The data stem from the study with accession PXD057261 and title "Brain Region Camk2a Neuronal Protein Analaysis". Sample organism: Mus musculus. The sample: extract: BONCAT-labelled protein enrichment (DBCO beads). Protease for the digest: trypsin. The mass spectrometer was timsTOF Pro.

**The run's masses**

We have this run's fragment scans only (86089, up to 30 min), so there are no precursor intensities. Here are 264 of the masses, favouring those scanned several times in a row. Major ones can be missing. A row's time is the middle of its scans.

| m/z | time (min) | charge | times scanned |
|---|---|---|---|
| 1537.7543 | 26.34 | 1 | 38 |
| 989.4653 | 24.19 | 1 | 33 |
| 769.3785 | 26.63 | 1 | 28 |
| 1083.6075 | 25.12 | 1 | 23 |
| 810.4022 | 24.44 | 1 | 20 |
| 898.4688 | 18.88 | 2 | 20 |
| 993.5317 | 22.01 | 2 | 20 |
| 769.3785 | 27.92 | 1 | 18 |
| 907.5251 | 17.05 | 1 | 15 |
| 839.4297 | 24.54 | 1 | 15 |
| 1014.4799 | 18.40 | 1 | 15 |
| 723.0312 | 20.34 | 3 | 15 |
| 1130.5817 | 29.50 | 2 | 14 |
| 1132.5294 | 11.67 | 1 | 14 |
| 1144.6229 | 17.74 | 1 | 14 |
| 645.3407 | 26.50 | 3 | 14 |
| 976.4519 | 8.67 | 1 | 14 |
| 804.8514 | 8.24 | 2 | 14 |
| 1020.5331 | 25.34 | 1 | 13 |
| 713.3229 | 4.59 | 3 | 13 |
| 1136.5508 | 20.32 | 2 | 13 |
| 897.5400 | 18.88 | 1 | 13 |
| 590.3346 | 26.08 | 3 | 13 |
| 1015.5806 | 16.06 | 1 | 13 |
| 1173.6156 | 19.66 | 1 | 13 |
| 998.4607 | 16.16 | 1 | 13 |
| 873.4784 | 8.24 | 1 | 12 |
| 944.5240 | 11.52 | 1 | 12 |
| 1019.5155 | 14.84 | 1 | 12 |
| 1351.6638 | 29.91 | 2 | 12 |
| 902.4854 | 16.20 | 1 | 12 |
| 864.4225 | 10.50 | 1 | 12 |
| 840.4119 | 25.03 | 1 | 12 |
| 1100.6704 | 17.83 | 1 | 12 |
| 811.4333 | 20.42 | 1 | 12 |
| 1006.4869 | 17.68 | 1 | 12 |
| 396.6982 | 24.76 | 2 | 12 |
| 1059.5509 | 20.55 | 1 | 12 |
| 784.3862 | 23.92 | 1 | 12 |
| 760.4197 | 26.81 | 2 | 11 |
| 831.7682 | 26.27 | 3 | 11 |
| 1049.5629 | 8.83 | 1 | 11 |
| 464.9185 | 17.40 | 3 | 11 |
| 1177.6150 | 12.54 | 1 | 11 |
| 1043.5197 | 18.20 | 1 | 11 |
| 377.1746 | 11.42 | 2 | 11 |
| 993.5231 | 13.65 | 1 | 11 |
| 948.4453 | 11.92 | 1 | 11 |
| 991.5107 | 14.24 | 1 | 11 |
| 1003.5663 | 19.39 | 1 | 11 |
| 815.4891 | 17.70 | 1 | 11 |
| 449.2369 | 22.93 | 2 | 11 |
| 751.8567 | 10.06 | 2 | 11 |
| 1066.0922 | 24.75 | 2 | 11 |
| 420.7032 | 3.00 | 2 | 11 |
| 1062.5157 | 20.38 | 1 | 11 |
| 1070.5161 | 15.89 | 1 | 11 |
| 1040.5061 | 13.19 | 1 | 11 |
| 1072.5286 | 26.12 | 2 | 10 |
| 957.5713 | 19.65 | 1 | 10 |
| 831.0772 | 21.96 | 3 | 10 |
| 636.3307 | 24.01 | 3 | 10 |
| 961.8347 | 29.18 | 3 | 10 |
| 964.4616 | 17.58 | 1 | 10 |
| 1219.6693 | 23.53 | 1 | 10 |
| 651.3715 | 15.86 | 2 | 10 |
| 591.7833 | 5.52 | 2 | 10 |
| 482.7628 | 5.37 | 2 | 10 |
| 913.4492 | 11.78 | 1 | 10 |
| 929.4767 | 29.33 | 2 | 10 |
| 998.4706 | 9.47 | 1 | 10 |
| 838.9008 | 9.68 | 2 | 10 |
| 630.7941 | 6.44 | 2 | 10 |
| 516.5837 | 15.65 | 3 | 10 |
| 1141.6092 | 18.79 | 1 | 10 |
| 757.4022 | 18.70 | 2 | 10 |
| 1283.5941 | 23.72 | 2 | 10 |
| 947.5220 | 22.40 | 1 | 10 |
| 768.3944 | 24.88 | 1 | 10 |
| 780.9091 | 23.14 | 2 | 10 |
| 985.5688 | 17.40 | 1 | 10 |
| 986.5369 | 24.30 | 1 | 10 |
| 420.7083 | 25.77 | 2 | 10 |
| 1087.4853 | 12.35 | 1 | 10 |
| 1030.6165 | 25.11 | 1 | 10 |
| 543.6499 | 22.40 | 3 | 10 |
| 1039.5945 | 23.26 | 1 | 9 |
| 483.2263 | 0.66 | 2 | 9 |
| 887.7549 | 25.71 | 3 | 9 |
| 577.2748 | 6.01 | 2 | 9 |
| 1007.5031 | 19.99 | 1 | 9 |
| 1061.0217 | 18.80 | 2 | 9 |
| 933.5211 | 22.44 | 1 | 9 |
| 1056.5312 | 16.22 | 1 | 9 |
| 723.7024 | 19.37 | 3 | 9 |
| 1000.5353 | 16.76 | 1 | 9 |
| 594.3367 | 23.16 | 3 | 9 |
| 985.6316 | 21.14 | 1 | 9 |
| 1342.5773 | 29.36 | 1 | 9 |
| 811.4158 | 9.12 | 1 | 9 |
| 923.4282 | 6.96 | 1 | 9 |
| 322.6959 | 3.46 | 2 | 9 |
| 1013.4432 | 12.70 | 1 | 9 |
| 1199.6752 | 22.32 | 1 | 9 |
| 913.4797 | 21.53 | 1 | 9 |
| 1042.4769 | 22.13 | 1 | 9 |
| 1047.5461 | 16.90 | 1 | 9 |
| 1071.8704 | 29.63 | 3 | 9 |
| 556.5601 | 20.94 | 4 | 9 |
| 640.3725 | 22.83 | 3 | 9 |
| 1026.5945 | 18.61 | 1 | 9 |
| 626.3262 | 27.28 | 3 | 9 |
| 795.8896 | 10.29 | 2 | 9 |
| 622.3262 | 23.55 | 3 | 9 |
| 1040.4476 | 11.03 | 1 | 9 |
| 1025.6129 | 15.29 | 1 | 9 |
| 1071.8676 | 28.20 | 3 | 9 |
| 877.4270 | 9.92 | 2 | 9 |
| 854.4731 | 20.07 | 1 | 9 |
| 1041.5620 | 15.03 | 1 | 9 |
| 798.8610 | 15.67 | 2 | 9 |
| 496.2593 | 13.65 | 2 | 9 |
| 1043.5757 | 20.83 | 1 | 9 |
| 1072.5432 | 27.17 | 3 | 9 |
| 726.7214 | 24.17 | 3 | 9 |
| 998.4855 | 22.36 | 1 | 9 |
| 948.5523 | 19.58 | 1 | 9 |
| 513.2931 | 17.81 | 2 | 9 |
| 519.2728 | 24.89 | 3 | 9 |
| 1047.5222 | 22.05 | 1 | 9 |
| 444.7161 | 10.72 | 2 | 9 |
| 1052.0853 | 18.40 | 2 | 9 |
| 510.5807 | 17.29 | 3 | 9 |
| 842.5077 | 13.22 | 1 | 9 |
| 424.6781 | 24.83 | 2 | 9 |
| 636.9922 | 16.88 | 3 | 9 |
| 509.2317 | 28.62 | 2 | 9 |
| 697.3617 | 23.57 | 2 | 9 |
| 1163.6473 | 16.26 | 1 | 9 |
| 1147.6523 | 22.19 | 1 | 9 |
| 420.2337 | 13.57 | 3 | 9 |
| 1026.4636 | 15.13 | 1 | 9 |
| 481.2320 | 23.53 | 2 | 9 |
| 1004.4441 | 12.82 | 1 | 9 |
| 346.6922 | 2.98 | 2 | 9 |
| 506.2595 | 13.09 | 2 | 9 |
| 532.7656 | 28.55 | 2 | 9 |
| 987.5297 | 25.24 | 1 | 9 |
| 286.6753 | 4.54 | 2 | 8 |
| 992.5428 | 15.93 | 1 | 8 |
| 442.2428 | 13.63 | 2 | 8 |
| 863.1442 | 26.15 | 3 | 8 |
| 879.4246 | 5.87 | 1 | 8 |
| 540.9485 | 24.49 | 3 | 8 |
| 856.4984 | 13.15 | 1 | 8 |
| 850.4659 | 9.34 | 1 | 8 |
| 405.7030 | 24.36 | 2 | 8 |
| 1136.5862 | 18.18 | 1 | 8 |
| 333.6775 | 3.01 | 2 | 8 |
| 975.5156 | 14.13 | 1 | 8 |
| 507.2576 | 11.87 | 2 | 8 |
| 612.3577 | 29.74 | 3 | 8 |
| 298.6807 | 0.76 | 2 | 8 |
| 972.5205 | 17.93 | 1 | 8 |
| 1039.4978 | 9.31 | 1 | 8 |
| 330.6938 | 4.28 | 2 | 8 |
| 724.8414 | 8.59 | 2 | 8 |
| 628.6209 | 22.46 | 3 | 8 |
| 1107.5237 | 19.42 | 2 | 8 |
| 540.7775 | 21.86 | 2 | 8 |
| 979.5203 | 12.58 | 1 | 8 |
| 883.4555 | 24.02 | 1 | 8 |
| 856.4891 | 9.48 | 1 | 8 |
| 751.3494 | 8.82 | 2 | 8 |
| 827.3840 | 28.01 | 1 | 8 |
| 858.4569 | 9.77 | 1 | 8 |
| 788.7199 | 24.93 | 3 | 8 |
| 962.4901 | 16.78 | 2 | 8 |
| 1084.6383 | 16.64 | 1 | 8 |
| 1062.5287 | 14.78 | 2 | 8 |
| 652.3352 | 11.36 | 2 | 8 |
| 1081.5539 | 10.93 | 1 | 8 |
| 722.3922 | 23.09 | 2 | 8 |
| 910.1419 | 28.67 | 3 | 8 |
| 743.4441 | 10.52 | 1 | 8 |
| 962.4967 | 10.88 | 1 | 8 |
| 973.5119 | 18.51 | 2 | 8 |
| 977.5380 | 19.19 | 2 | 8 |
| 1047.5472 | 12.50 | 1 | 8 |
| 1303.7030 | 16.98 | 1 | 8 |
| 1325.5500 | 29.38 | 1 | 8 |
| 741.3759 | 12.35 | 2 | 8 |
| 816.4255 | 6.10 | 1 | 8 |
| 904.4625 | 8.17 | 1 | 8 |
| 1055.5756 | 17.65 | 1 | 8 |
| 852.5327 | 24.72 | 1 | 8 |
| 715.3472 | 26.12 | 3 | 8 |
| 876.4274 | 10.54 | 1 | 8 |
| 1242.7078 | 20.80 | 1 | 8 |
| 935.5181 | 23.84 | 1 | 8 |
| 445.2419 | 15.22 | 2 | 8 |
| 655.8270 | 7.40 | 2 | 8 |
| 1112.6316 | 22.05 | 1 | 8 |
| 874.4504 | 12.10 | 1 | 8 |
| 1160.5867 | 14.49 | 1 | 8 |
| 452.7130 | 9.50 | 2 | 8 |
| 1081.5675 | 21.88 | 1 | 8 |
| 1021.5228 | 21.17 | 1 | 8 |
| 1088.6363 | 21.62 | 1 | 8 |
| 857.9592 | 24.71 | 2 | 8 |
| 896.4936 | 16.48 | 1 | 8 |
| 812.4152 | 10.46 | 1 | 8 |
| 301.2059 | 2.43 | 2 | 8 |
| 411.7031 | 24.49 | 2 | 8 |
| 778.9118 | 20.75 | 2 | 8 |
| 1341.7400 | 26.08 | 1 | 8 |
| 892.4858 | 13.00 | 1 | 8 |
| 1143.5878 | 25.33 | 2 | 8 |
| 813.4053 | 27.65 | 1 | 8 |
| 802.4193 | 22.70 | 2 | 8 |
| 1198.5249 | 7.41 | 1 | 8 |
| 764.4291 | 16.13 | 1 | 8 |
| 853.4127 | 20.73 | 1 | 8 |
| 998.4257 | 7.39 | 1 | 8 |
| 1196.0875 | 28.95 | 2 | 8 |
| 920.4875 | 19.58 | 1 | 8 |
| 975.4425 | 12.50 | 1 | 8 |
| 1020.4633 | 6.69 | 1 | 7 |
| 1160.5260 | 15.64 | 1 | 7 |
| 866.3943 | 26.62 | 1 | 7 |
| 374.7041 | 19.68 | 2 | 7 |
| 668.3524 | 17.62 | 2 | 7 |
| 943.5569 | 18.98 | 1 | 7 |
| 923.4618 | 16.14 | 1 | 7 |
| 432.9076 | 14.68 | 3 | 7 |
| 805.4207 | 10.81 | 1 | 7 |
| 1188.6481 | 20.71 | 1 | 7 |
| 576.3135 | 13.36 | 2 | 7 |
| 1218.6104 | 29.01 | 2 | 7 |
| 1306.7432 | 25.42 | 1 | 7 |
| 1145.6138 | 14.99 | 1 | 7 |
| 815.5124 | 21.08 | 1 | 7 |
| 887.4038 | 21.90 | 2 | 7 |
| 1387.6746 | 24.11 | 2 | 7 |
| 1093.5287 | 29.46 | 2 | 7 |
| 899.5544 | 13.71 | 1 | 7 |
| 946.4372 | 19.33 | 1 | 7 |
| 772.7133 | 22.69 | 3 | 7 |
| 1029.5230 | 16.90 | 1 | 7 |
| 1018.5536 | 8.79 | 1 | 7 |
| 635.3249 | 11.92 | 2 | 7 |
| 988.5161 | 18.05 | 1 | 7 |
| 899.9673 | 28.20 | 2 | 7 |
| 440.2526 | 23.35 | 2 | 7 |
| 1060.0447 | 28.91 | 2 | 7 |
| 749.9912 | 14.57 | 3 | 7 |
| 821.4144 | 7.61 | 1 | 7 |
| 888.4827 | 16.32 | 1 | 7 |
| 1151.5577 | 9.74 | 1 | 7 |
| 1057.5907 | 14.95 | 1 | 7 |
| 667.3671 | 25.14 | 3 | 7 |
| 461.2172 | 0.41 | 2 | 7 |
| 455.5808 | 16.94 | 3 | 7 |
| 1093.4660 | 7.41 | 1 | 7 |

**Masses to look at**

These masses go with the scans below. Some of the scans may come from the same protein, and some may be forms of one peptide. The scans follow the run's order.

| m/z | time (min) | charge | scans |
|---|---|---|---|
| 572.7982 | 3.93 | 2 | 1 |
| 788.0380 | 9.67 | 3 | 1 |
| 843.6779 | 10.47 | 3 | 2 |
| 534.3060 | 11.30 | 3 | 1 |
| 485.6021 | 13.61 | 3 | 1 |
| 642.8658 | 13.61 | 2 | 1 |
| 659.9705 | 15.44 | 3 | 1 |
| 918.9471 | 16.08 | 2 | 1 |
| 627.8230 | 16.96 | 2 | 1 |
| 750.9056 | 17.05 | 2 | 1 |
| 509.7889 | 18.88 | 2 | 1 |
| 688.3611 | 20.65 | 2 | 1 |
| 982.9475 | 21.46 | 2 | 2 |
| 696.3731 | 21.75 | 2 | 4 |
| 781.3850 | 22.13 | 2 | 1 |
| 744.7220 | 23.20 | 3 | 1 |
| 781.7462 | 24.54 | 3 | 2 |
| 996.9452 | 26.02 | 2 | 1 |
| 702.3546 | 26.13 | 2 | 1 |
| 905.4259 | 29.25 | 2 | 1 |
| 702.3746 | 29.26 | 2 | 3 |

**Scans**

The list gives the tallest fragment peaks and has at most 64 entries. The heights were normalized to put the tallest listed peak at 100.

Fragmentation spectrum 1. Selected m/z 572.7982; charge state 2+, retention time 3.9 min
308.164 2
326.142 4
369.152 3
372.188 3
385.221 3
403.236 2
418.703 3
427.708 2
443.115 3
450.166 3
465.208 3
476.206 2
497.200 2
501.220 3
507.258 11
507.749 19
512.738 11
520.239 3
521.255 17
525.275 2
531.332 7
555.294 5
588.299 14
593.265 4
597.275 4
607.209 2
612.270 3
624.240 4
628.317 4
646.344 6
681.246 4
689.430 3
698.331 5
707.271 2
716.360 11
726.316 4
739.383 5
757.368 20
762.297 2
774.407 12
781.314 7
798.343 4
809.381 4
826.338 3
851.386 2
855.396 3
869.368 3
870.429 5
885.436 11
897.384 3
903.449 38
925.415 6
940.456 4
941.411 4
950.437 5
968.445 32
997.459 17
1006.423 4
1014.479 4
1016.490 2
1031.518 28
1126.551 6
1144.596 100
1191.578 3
What each peak is:
y3: 403.236
y4: 531.332
y5: 646.344
y6: 774.407
y7: 903.449
y8: 1031.518
b7: 870.429
y3-H2O: 385.221
y7-H2O: 885.436
y8-NH3: 1014.479
y8-H2O^2: 507.258
y8-NH3^2: 507.749
precursor: 1144.596
internal QDK: 372.188
Match: LQEQDKQQK (0.99)
Source protein: Sperm-associated antigen 7 (Spag7, Q7TNE3)

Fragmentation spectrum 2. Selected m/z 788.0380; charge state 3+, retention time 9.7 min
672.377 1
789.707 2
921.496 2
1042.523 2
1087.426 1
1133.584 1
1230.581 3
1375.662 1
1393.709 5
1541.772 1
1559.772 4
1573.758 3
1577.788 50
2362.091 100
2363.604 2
What each peak is:
y8: 921.496
y10: 1133.584
precursor: 2362.091
Match: VEEGREEEEAAPDGAVAEYRR (0.60); or none of these (0.40)
Source protein: Spliceosome-associated protein CWC27 homolog (Cwc27, Q3TKY6), if the peptide is right

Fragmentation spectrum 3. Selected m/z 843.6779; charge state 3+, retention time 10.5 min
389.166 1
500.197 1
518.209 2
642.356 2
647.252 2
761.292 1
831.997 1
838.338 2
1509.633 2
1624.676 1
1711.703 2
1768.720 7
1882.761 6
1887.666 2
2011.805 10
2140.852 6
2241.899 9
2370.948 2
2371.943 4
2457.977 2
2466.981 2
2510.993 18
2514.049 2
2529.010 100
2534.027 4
What each peak is:
y5: 642.356
y12: 1509.633
y13: 1624.676
y14: 1711.703
y15: 1768.720
y16: 1882.761
y17: 2011.805
y18: 2140.852
y19: 2241.899
y20: 2370.948
y21: 2457.977
b4: 389.166
b5: 518.209
b6: 647.252
b7: 761.292
b17: 1887.666
b5-H2O: 500.197
precursor: 2529.010
y20 13C: 2371.943
Match: ASETEENGSDSFM[Oxidation]HSM[Oxidation]DPQLER (0.99)
Source protein: Dynamin-1 (Dnm1, P39053)

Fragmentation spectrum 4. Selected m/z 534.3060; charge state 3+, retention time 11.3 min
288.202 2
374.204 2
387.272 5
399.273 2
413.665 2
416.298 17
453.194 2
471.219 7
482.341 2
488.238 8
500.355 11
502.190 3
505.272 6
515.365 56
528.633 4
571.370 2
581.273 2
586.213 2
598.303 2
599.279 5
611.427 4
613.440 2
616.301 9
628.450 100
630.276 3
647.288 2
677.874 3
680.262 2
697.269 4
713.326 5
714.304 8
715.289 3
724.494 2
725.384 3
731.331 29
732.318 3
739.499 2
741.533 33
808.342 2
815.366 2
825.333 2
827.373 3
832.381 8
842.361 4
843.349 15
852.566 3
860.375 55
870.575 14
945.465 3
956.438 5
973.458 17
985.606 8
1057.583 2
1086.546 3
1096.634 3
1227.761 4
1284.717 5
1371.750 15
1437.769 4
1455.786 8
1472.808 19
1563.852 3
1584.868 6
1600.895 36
What each peak is:
y3: 416.298
y4: 515.365
y5: 628.450
y6: 741.533
y7: 870.575
y8: 985.606
y11: 1284.717
y12: 1371.750
y13: 1472.808
b4: 374.204
b6: 616.301
b7: 731.331
b8: 860.375
b9: 973.458
b10: 1086.546
y3-NH3: 399.273
y5-NH3: 611.427
y7-H2O: 852.566
y9-NH3: 1096.634
y12-NH3^2: 677.874
y13-NH3: 1455.786
b5-NH3: 471.219
b6-NH3: 599.279
b7-H2O: 713.326
b7-NH3: 714.304
b8-H2O: 842.361
b8-NH3: 843.349
b9-NH3: 956.438
b13-NH3: 1437.769
a8: 832.381
a9: 945.465
precursor-NH3^3: 528.633
precursor: 1600.895
internal LVIR: 482.341
Match: KTSGNQDEILVIRK (0.99)
Source protein: Dynamin-1 (Dnm1, P39053)

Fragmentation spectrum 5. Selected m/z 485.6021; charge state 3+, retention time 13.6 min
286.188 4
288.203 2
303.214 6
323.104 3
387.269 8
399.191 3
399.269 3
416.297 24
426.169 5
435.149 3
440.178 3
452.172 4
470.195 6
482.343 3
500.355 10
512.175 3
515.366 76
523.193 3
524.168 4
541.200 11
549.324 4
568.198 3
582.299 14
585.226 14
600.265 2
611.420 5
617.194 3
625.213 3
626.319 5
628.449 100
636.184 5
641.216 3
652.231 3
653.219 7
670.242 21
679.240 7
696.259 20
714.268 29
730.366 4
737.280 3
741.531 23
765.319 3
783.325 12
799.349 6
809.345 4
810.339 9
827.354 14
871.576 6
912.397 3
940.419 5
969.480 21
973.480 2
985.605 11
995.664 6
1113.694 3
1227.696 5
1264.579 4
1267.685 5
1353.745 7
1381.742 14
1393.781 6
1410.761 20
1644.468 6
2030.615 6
Compared with scan 4, this peptide measures about 146.11 Da lighter. Recurring here: that scan's y3, y4, y5, y6 and y8. Shifted by that mass: scan 4's b6 to 470.195 (b5 here), b7 to 585.226 (b6 here), b8 to 714.268 (b7 here), b9 to 827.354 (b8 here).
What each peak is:
y2: 303.214
y3: 416.297
y4: 515.366
y5: 628.449
y6: 741.531
y8: 985.605
y10: 1227.696
y12: 1353.745
b5: 470.195
b6: 585.226
b7: 714.268
b8: 827.354
y2-NH3: 286.188
y3-NH3: 399.269
y5-NH3: 611.420
y11-NH3: 1267.685
b6-NH3: 568.198
b7-H2O: 696.259
b8-H2O: 809.345
internal LVIR: 482.343
Match: TS[Dehydrated]GNQDEILVIRK (0.50); or T[Dehydrated]SGNQDEILVIRK (0.35)
Positional isomers that this scan does not fully resolve.
Source protein: Dynamin-1 (Dnm1, P39053)

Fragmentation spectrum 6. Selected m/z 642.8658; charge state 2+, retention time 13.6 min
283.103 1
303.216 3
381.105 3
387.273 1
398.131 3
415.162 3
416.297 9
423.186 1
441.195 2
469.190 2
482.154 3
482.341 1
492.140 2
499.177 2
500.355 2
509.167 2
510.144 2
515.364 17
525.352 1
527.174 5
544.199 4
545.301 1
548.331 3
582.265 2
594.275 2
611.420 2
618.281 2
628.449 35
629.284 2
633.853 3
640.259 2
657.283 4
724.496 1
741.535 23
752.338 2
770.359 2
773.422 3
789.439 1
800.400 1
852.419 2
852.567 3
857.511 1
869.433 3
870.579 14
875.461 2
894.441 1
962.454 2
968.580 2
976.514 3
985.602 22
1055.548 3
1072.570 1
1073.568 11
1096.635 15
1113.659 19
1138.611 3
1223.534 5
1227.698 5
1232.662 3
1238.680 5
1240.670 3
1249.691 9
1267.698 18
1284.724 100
Compared with scan 4, this peptide measures about 316.18 Da lighter. Shared peaks include scan 4's y3, y4, y5, y6, y7 and y8. Shifted by that mass: that scan's b7 to 415.162 (b4 here), b8 to 544.199 (b5 here), b9 to 657.283 (b6 here), b10 to 770.359 (b7 here).
What each peak is:
y2: 303.216
y3: 416.297
y4: 515.364
y5: 628.449
y6: 741.535
y7: 870.579
y8: 985.602
y9: 1113.659
y10: 1227.698
b4: 415.162
b5: 544.199
b6: 657.283
b7: 770.359
b8: 869.433
b10: 1138.611
y5-NH3: 611.420
y6-NH3: 724.496
y7-H2O: 852.567
y8-NH3: 968.580
y9-NH3: 1096.635
y9-H2O^2: 548.331
b3-NH3: 283.103
b4-NH3: 398.131
b5-NH3: 527.174
b6-NH3: 640.259
b8-NH3: 852.419
a6: 629.284
precursor-H2O^2: 633.853
precursor: 1284.724
internal LVIR: 482.341
Match: GNQDEILVIRK (0.99)
Source protein: Dynamin-1 (Dnm1, P39053)

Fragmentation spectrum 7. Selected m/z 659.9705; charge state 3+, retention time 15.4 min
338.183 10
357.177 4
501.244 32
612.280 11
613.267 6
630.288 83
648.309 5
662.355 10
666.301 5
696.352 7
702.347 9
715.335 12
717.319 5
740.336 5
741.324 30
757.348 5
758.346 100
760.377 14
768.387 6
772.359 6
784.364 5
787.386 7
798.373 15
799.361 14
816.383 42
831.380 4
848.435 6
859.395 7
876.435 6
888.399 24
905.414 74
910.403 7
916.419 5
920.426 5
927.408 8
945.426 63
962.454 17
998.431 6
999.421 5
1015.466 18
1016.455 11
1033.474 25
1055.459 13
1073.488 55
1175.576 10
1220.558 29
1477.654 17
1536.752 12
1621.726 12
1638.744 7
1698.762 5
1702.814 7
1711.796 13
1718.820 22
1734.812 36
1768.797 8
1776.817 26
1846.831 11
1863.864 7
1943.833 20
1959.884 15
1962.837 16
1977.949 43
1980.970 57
What each peak is:
y2: 338.183
y3: 501.244
y4: 630.288
y5: 758.346
y6: 905.414
y7: 1033.474
y12: 1621.726
y13: 1734.812
y14: 1863.864
b3: 357.177
b6: 715.335
b7: 816.383
b8: 945.426
b9: 1073.488
b10: 1220.558
b12: 1477.654
y4-H2O: 612.280
y4-NH3: 613.267
y5-H2O: 740.336
y5-NH3: 741.324
y7-H2O: 1015.466
y7-NH3: 1016.455
y13-NH3^2: 859.395
y14-NH3: 1846.831
b7-H2O: 798.373
b7-NH3: 799.361
b8-H2O: 927.408
b11-NH3^2: 666.301
Match: NELRDSTEQFQEYYR (0.99)
Source protein: WD repeat-containing protein 47 (Wdr47, Q8CGF6)

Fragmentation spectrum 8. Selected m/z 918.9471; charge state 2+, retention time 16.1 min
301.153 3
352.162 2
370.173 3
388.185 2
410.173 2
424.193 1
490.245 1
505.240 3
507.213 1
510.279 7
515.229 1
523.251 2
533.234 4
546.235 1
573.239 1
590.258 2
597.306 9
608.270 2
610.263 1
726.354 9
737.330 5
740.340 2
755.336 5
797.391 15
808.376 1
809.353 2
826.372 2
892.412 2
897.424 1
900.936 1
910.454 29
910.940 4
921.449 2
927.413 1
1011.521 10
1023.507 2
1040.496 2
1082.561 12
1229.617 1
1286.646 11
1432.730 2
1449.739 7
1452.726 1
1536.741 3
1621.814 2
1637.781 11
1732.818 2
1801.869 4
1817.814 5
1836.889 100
What each peak is:
y4: 510.279
y5: 597.306
y6: 726.354
y7: 797.391
y9: 1011.521
y10: 1082.561
y11: 1229.617
y12: 1286.646
y13: 1449.739
y14: 1536.741
y15: 1637.781
b3: 301.153
b4: 388.185
b6: 608.270
b7: 755.336
b8: 826.372
b9: 927.413
b10: 1040.496
b4-H2O: 370.173
b5-H2O: 533.234
b6-H2O: 590.258
b7-H2O: 737.330
b8-H2O: 808.376
b8-NH3: 809.353
precursor: 1836.889
Match: AQTSYGFATLAESPHTR (0.99)
Source protein: C2 calcium-dependent domain-containing protein 4C (C2cd4c, Q5HZI2)

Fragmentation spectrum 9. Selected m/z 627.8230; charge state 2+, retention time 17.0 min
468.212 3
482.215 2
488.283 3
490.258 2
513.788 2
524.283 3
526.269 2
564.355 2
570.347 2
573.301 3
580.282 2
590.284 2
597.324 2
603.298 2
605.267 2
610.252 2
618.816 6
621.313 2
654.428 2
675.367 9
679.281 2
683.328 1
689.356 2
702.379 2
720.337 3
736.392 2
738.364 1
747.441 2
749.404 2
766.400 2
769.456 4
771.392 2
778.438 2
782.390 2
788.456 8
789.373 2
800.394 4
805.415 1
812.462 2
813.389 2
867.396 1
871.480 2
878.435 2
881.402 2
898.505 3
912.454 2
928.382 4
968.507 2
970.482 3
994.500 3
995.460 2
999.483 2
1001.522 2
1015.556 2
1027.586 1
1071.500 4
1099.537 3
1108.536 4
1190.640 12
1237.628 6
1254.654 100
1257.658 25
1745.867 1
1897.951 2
What each peak is:
y6: 675.367
y7: 788.456
b4: 580.282
b7: 881.402
b8: 995.460
b9: 1108.536
b6-CH4SO: 702.379
precursor-H2O^2: 618.816
Match: K[Formyl]YM[Oxidation]LSVDNLK (0.20); or [Formyl]-KYM[Oxidation]LSVDNLK (0.10); or none of these (0.70)
Positional isomers that this scan does not fully resolve.
Source protein: Dynamin-1 (Dnm1, P39053), if the peptide is right

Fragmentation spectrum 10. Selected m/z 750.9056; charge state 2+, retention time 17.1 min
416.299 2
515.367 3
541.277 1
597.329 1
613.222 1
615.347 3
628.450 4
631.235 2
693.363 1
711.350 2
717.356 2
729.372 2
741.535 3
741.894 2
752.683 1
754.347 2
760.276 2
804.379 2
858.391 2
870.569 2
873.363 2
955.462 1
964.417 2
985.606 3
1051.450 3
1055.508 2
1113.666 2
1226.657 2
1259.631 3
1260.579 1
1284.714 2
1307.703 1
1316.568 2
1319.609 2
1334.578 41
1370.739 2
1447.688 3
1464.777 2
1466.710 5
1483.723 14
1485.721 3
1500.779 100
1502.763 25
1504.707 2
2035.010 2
What each peak is:
y3: 416.299
y4: 515.367
y5: 628.450
y6: 741.535
y8: 985.606
y9: 1113.666
b6: 631.235
b7: 760.276
b8: 873.363
b6-H2O: 613.222
precursor-H2O^2: 741.894
Match: [Formyl]-TSGNQDEILVIRK (0.35); or none of these (0.65)
Source protein: Dynamin-1 (Dnm1, P39053), if the peptide is right

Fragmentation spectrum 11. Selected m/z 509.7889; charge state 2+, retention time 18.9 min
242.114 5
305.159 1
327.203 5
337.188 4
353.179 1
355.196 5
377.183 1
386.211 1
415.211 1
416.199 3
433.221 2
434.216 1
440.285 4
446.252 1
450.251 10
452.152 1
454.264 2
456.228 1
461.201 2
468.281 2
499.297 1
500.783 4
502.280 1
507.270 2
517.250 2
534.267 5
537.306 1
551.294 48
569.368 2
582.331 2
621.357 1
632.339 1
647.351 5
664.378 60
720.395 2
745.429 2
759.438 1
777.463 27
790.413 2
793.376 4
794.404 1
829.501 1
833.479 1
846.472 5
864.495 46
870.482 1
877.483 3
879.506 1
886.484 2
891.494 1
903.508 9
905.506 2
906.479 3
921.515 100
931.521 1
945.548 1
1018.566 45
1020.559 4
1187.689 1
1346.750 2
What each peak is:
y3: 450.251
y4: 551.294
y5: 664.378
y6: 777.463
y7: 864.495
y8: 921.515
b3: 242.114
b4: 355.196
b5: 468.281
y2-NH3: 305.159
y3-NH3: 433.221
y4-NH3: 534.267
y5-NH3: 647.351
y8-H2O: 903.508
b4-H2O: 337.188
a4: 327.203
a5: 440.285
precursor-H2O^2: 500.783
precursor: 1018.566
internal TQF: 377.183
Match: PGSLLTQFR (0.99)
Source protein: Amino acid transporter heavy chain SLC3A2 (Slc3a2, P10852)

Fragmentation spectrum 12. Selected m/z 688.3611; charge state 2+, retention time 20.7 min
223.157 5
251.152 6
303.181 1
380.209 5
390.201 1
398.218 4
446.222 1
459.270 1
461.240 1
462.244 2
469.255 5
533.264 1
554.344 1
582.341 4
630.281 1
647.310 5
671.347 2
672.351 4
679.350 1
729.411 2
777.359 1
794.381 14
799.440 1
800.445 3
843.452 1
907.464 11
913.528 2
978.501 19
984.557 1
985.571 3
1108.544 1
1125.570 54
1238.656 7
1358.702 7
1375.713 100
What each peak is:
y2: 303.181
y4: 533.264
y5: 647.310
y6: 794.381
y7: 907.464
y8: 978.501
y9: 1125.570
y10: 1238.656
b2: 251.152
b3: 398.218
b4: 469.255
b5: 582.341
b6: 729.411
b7: 843.452
y5-NH3: 630.281
y6-NH3: 777.359
y9-NH3: 1108.544
b3-H2O: 380.209
a2: 223.157
a5: 554.344
precursor-H2O^2: 679.350
precursor: 1375.713
Match: HIFALFNTEQR (0.99)
Source protein: Dynamin-1 (Dnm1, P39053)

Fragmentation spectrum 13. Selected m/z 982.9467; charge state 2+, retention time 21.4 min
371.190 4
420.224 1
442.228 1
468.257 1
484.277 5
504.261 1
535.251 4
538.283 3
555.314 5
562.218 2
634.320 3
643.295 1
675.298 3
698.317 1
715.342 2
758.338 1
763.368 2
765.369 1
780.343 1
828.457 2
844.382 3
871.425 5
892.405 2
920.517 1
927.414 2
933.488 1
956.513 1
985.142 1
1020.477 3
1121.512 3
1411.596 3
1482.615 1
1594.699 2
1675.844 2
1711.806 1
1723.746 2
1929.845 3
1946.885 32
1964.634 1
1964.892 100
What each peak is:
y3: 420.224
y4: 535.251
y5: 634.320
y6: 763.368
y7: 892.405
y9: 1121.512
y13: 1594.699
y14: 1723.746
b3: 371.190
b4: 484.277
b5: 555.314
b6: 715.342
b7: 844.382
b5-NH3: 538.283
b6-NH3: 698.317
precursor: 1964.892
Match: QLELAC[Carbamidomethyl]ETQEEVDSWK (0.99)
Source protein: Dynamin-1 (Dnm1, P39053)

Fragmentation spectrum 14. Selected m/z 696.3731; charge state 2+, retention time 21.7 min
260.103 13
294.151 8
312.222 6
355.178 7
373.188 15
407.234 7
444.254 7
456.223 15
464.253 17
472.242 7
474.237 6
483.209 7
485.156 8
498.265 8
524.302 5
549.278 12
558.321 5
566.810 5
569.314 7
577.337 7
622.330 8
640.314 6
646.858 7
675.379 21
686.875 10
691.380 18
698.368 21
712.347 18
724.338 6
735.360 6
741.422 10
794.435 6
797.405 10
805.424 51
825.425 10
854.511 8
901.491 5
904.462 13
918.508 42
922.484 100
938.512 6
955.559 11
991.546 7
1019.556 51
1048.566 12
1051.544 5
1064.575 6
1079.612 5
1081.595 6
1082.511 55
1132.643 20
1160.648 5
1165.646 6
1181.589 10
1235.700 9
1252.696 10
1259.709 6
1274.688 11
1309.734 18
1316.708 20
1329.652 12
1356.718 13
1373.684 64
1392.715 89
What each peak is:
y2: 294.151
y3: 407.234
y4: 464.253
y5: 577.337
y6: 691.380
y7: 805.424
y8: 918.508
y9: 1019.556
y10: 1132.643
b2: 260.103
b3: 373.188
b4: 474.237
y7-CH4SO: 741.422
y8-CH4SO: 854.511
y8-NH3: 901.491
y9-CH4SO: 955.559
y11-H2O: 1316.708
b3-H2O: 355.178
b4-H2O: 456.223
b5-H2O: 569.314
b7-H2O: 797.405
Match: GW[Oxidation]LTINNIGIM[Oxidation]K (0.75); or none of these (0.25)
Source protein: Dynamin-1 (Dnm1, P39053), if the peptide is right

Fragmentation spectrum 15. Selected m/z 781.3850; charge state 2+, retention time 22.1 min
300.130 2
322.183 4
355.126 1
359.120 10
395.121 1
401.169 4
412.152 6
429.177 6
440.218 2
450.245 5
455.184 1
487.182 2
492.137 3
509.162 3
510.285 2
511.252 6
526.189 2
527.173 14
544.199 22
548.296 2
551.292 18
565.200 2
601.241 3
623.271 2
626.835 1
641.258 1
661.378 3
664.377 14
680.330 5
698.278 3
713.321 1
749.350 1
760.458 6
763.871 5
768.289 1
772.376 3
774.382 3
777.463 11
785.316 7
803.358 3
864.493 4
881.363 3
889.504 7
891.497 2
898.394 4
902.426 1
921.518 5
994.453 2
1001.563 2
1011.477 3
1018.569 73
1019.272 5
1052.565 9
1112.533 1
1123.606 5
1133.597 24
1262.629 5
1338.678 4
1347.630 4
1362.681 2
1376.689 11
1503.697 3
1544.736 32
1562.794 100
Relative to scan 11, the neutral mass is about 543.19 Da heavier. The peaks in common include scan 11's y3, y4, y5, y6, y7 and y8. Moved by the same mass: scan 11's b3 to 785.316 (b8 here), b4 to 898.394 (b9 here), b5 to 1011.477 (b10 here).
What each peak is:
y2: 322.183
y3: 450.245
y4: 551.292
y5: 664.377
y6: 777.463
y7: 864.493
y8: 921.518
y9: 1018.569
y10: 1133.597
y11: 1262.629
y12: 1376.689
b3: 300.130
b4: 429.177
b5: 544.199
b6: 641.258
b7: 698.278
b8: 785.316
b9: 898.394
b10: 1011.477
b11: 1112.533
y12-NH3^2: 680.330
b4-NH3: 412.152
b5-H2O: 526.189
b5-NH3: 527.173
b8-NH3: 768.289
b9-NH3: 881.363
b10-NH3: 994.453
precursor-H2O^2: 772.376
internal NED: 359.120
internal QNED: 487.182
Match: GQNEDPGSLLTQFR (0.99)
Source protein: Amino acid transporter heavy chain SLC3A2 (Slc3a2, P10852)

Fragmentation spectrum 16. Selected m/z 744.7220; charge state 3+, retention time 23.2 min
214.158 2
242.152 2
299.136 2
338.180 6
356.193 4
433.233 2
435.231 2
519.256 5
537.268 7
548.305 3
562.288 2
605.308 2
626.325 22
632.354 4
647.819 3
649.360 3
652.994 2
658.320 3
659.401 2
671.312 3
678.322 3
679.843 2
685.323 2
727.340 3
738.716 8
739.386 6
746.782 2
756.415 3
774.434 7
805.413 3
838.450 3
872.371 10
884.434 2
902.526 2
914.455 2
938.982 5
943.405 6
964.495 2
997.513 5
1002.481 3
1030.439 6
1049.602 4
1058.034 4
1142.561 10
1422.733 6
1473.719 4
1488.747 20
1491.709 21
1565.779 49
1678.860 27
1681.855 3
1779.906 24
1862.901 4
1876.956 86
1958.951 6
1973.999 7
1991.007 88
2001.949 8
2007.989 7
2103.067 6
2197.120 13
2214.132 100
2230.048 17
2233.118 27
What each peak is:
y4: 433.233
y6: 659.401
y7: 774.434
y8: 902.526
y9: 1049.602
y14: 1565.779
y15: 1678.860
y16: 1779.906
y17: 1876.956
y17^2: 938.982
y17^3: 626.325
y18: 1991.007
b2: 242.152
b3: 356.193
b17^2: 964.495
y7-H2O: 756.415
y13-NH3: 1491.709
y18-NH3: 1973.999
b3-H2O: 338.180
b4-H2O: 435.231
b5-NH3: 537.268
b6-H2O: 649.360
a2: 214.158
precursor-H2O^3: 738.716
Match: QINPTLGSQEDFKDLLQSAK (0.99)
Source protein: Amino acid transporter heavy chain SLC3A2 (Slc3a2, P10852)

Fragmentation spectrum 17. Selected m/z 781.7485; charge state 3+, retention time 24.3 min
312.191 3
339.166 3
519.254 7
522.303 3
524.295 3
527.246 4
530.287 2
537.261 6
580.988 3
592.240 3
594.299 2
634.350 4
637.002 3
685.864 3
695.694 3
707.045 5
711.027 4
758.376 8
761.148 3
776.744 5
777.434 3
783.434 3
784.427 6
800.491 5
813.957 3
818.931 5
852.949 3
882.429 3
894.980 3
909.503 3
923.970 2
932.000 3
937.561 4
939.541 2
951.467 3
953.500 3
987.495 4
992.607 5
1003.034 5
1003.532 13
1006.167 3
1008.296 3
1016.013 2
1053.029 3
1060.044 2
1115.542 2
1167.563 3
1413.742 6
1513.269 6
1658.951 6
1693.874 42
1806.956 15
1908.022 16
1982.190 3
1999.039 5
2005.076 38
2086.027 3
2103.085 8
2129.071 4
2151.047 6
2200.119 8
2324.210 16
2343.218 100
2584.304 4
What each peak is:
y14^2: 818.931
y15: 1693.874
y16: 1806.956
y17: 1908.022
y18^2: 1003.034
b3: 339.166
b5: 537.261
y16-H2O^2: 894.980
b5-H2O: 519.254
precursor: 2343.218
internal PTL: 312.191
Match: [Gln->pyro-Glu]-QINPTLGSQEDFKDLLQSAKK (0.90)
Source protein: Amino acid transporter heavy chain SLC3A2 (Slc3a2, P10852)

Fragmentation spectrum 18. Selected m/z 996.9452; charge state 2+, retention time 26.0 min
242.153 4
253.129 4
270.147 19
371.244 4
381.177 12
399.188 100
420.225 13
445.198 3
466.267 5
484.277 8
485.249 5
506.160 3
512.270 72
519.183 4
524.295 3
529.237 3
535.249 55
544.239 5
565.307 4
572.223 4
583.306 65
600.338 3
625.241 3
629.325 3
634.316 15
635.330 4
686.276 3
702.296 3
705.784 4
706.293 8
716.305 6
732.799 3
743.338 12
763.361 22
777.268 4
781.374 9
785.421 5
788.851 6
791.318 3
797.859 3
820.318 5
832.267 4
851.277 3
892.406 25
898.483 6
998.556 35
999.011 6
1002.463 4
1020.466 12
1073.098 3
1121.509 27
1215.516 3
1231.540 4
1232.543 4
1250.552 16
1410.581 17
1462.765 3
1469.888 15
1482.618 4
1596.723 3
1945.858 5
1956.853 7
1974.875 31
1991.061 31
Compared with scan 13, the neutral mass is about 28.00 Da heavier. The peaks in common include that scan's y3, y4, y5, y6, y7 and y9. Shifted by that mass: scan 13's b3 to 399.188, b4 to 512.270, b5 to 583.306, b6 to 743.338.
What each peak is:
y3: 420.225
y4: 535.249
y5: 634.316
y6: 763.361
y7: 892.406
y8: 1020.466
y9: 1121.509
y10: 1250.552
y11: 1410.581
y11^2: 705.784
y13^2: 797.859
b2: 270.147
b3: 399.188
b4: 512.270
b5: 583.306
b6: 743.338
y8-H2O: 1002.463
y10-H2O: 1232.543
y12-NH3^2: 732.799
y13-H2O^2: 788.851
b3-H2O: 381.177
b5-H2O: 565.307
a2: 242.153
a4: 484.277
internal C[Carbamidomethyl]ETQ: 519.183
Match: [Formyl]-QLELAC[Carbamidomethyl]ETQEEVDSWK (0.90)
Source protein: Dynamin-1 (Dnm1, P39053)

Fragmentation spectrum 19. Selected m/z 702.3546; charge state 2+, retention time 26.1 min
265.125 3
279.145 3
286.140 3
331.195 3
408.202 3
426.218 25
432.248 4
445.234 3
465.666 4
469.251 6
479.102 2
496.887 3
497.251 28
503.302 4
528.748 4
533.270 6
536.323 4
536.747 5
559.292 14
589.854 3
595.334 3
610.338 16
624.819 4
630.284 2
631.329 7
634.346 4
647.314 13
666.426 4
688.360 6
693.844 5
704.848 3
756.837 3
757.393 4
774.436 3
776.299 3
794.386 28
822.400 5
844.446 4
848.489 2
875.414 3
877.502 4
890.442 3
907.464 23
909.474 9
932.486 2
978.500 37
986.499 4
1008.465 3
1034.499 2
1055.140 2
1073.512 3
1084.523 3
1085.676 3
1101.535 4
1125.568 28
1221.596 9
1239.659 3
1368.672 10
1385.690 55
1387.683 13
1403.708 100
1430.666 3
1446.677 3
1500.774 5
Relative to scan 12, the neutral mass is about 27.99 Da heavier. The peaks in common include scan 12's y4, y5, y6, y7, y8 and y9. Shifted by that mass: scan 12's b2 to 279.145, b4 to 497.251, b5 to 610.338, b6 to 757.393.
What each peak is:
y4: 533.270
y5: 647.314
y6: 794.386
y7: 907.464
y8: 978.500
y9: 1125.568
b2: 279.145
b3: 426.218
b4: 497.251
b5: 610.338
b6: 757.393
b9: 1101.535
y5-NH3: 630.284
y7-NH3: 890.442
y7-H2O^2: 445.234
b3-H2O: 408.202
b9-NH3: 1084.523
precursor-NH3^2: 693.844
precursor: 1403.708
Match: [Formyl]-HIFALFNTEQR (0.85); or none of these (0.15)
Source protein: Dynamin-1 (Dnm1, P39053)

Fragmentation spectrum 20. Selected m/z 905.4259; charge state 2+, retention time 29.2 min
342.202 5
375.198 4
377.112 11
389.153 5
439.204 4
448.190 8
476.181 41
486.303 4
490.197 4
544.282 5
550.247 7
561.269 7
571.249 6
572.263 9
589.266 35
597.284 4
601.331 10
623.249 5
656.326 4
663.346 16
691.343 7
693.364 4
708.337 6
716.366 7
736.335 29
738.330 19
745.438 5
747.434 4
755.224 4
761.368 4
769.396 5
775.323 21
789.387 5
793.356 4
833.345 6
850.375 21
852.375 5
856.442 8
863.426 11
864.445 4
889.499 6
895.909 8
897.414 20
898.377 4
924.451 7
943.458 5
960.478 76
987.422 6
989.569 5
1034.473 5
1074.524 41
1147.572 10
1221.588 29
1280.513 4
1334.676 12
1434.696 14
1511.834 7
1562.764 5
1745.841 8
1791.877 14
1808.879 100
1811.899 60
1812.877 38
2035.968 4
What each peak is:
y4: 486.303
y5: 601.331
y7: 863.426
y8: 960.478
y9: 1074.524
y10: 1221.588
y11: 1334.676
b3: 377.112
b4: 476.181
b5: 589.266
b6: 736.335
b7: 850.375
y8-NH3: 943.458
b5-H2O: 571.249
b7-NH3: 833.345
a5: 561.269
a6: 708.337
internal EVL: 342.202
Match: SC[Carbamidomethyl]EVLFNPFDDITPR (0.99)
Source protein: Spliceosome-associated protein CWC27 homolog (Cwc27, Q3TKY6)

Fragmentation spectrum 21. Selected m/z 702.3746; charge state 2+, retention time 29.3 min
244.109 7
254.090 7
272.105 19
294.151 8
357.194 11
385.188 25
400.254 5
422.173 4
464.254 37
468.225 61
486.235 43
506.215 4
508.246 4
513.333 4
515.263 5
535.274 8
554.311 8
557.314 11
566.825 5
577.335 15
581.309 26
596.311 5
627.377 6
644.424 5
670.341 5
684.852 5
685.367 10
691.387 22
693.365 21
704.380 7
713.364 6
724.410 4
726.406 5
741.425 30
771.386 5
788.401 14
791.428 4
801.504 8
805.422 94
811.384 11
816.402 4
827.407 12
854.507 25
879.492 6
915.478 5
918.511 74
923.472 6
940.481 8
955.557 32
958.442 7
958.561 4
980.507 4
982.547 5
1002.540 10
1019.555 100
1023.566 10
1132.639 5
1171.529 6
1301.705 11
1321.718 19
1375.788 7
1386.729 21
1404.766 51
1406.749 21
What each peak is:
y2: 294.151
y4: 464.254
y5: 577.335
y6: 691.387
y7: 805.422
y8: 918.511
y9: 1019.555
y10: 1132.639
y10^2: 566.825
b2: 272.105
b3: 385.188
b4: 486.235
b6: 713.364
b7: 827.407
b8: 940.481
y4-CH4SO: 400.254
y7-CH4SO: 741.425
y7-NH3: 788.401
y8-CH4SO: 854.507
y9-CH4SO: 955.557
y9-NH3: 1002.540
y11-NH3: 1301.705
b2-H2O: 254.090
b4-H2O: 468.225
b5-H2O: 581.309
b8-NH3: 923.472
a2: 244.109
a3: 357.194
a6: 685.367
precursor-H2O^2: 693.365
Match: [Formyl]-GWLTINNIGIM[Oxidation]K (0.90)
Source protein: Dynamin-1 (Dnm1, P39053)

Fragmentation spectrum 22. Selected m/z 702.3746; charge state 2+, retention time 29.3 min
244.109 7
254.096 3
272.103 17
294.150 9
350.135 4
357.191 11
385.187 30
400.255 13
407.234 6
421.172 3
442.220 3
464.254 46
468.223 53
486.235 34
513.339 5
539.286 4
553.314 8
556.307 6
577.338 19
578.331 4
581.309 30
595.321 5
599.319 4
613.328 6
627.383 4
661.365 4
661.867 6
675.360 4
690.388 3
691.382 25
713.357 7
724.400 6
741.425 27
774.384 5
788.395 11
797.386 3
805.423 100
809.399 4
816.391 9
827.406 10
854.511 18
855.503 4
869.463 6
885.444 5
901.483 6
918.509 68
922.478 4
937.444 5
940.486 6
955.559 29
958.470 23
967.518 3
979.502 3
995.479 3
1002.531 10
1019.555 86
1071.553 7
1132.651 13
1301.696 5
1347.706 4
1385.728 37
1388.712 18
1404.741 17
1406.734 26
Same precursor as scan 21 and at about the same time. The peaks in common include that scan's b8, y2, y4, y5, y6, y7, y8 and y9.
What each peak is:
y2: 294.150
y3: 407.234
y4: 464.254
y5: 577.338
y6: 691.382
y7: 805.423
y8: 918.509
y9: 1019.555
b2: 272.103
b3: 385.187
b4: 486.235
b5: 599.319
b6: 713.357
b7: 827.406
b8: 940.486
y4-CH4SO: 400.255
y5-CH4SO: 513.339
y6-CH4SO: 627.383
y7-CH4SO: 741.425
y7-NH3: 788.395
y8-CH4SO: 854.511
y8-NH3: 901.483
y9-CH4SO: 955.559
y9-NH3: 1002.531
y11-NH3: 1301.696
b2-H2O: 254.096
b4-H2O: 468.223
b5-H2O: 581.309
b7-H2O: 809.399
b8-H2O: 922.478
b9-H2O: 979.502
a2: 244.109
a3: 357.191
Match: [Formyl]-GWLTINNIGIM[Oxidation]K (0.90)
Source protein: Dynamin-1 (Dnm1, P39053)

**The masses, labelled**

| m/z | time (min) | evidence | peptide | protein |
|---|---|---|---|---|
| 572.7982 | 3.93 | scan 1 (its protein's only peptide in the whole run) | LQEQDKQQK | Spag7 (rests on one peptide) |
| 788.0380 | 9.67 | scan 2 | VEEGREEEEAAPDGAVAEYRR (uncertain) | Cwc27, if the peptide is right |
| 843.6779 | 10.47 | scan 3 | ASETEENGSDSFM[Oxidation]HSM[Oxidation]DPQLER | Dnm1 |
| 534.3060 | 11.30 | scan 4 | KTSGNQDEILVIRK | Dnm1 |
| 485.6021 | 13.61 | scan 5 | TS[Dehydrated]GNQDEILVIRK (site uncertain) | Dnm1 |
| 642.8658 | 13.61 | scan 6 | GNQDEILVIRK | Dnm1 |
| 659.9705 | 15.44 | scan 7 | NELRDSTEQFQEYYR | Wdr47 |
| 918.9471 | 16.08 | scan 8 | AQTSYGFATLAESPHTR | C2cd4c |
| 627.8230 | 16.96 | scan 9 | K[Formyl]YM[Oxidation]LSVDNLK (only a guess) | Dnm1, if the peptide is right |
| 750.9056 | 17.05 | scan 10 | [Formyl]-TSGNQDEILVIRK (only a guess) | Dnm1, if the peptide is right |
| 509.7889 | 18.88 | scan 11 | PGSLLTQFR | Slc3a2 |
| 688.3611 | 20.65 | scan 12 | HIFALFNTEQR | Dnm1 |
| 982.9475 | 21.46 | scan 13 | QLELAC[Carbamidomethyl]ETQEEVDSWK | Dnm1 |
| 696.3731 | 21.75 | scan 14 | GW[Oxidation]LTINNIGIM[Oxidation]K (uncertain) | Dnm1, if the peptide is right |
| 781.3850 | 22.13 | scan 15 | GQNEDPGSLLTQFR | Slc3a2 |
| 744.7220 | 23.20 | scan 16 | QINPTLGSQEDFKDLLQSAK | Slc3a2 |
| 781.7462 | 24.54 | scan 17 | [Gln->pyro-Glu]-QINPTLGSQEDFKDLLQSAKK | Slc3a2 |
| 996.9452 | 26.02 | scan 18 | [Formyl]-QLELAC[Carbamidomethyl]ETQEEVDSWK | Dnm1 |
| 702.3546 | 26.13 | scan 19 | [Formyl]-HIFALFNTEQR | Dnm1 |
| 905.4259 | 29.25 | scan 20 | SC[Carbamidomethyl]EVLFNPFDDITPR | Cwc27 |
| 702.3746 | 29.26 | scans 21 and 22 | [Formyl]-GWLTINNIGIM[Oxidation]K | Dnm1 |

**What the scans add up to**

- Scans 3, 4, 5, 6, 12, 13, 18, 19, 21 and 22: 7 peptides of Dynamin-1 (Dnm1, P39053). These scans cover residues 510-535, 584-594, 602-617 and 636-657 of its 867 residues. Scans 9, 10 and 14 may belong here too.
- Scans 11, 15, 16 and 17: 4 peptides of Amino acid transporter heavy chain SLC3A2 (Slc3a2, P10852). These scans cover residues 172-192 and 404-417 of its 526 residues.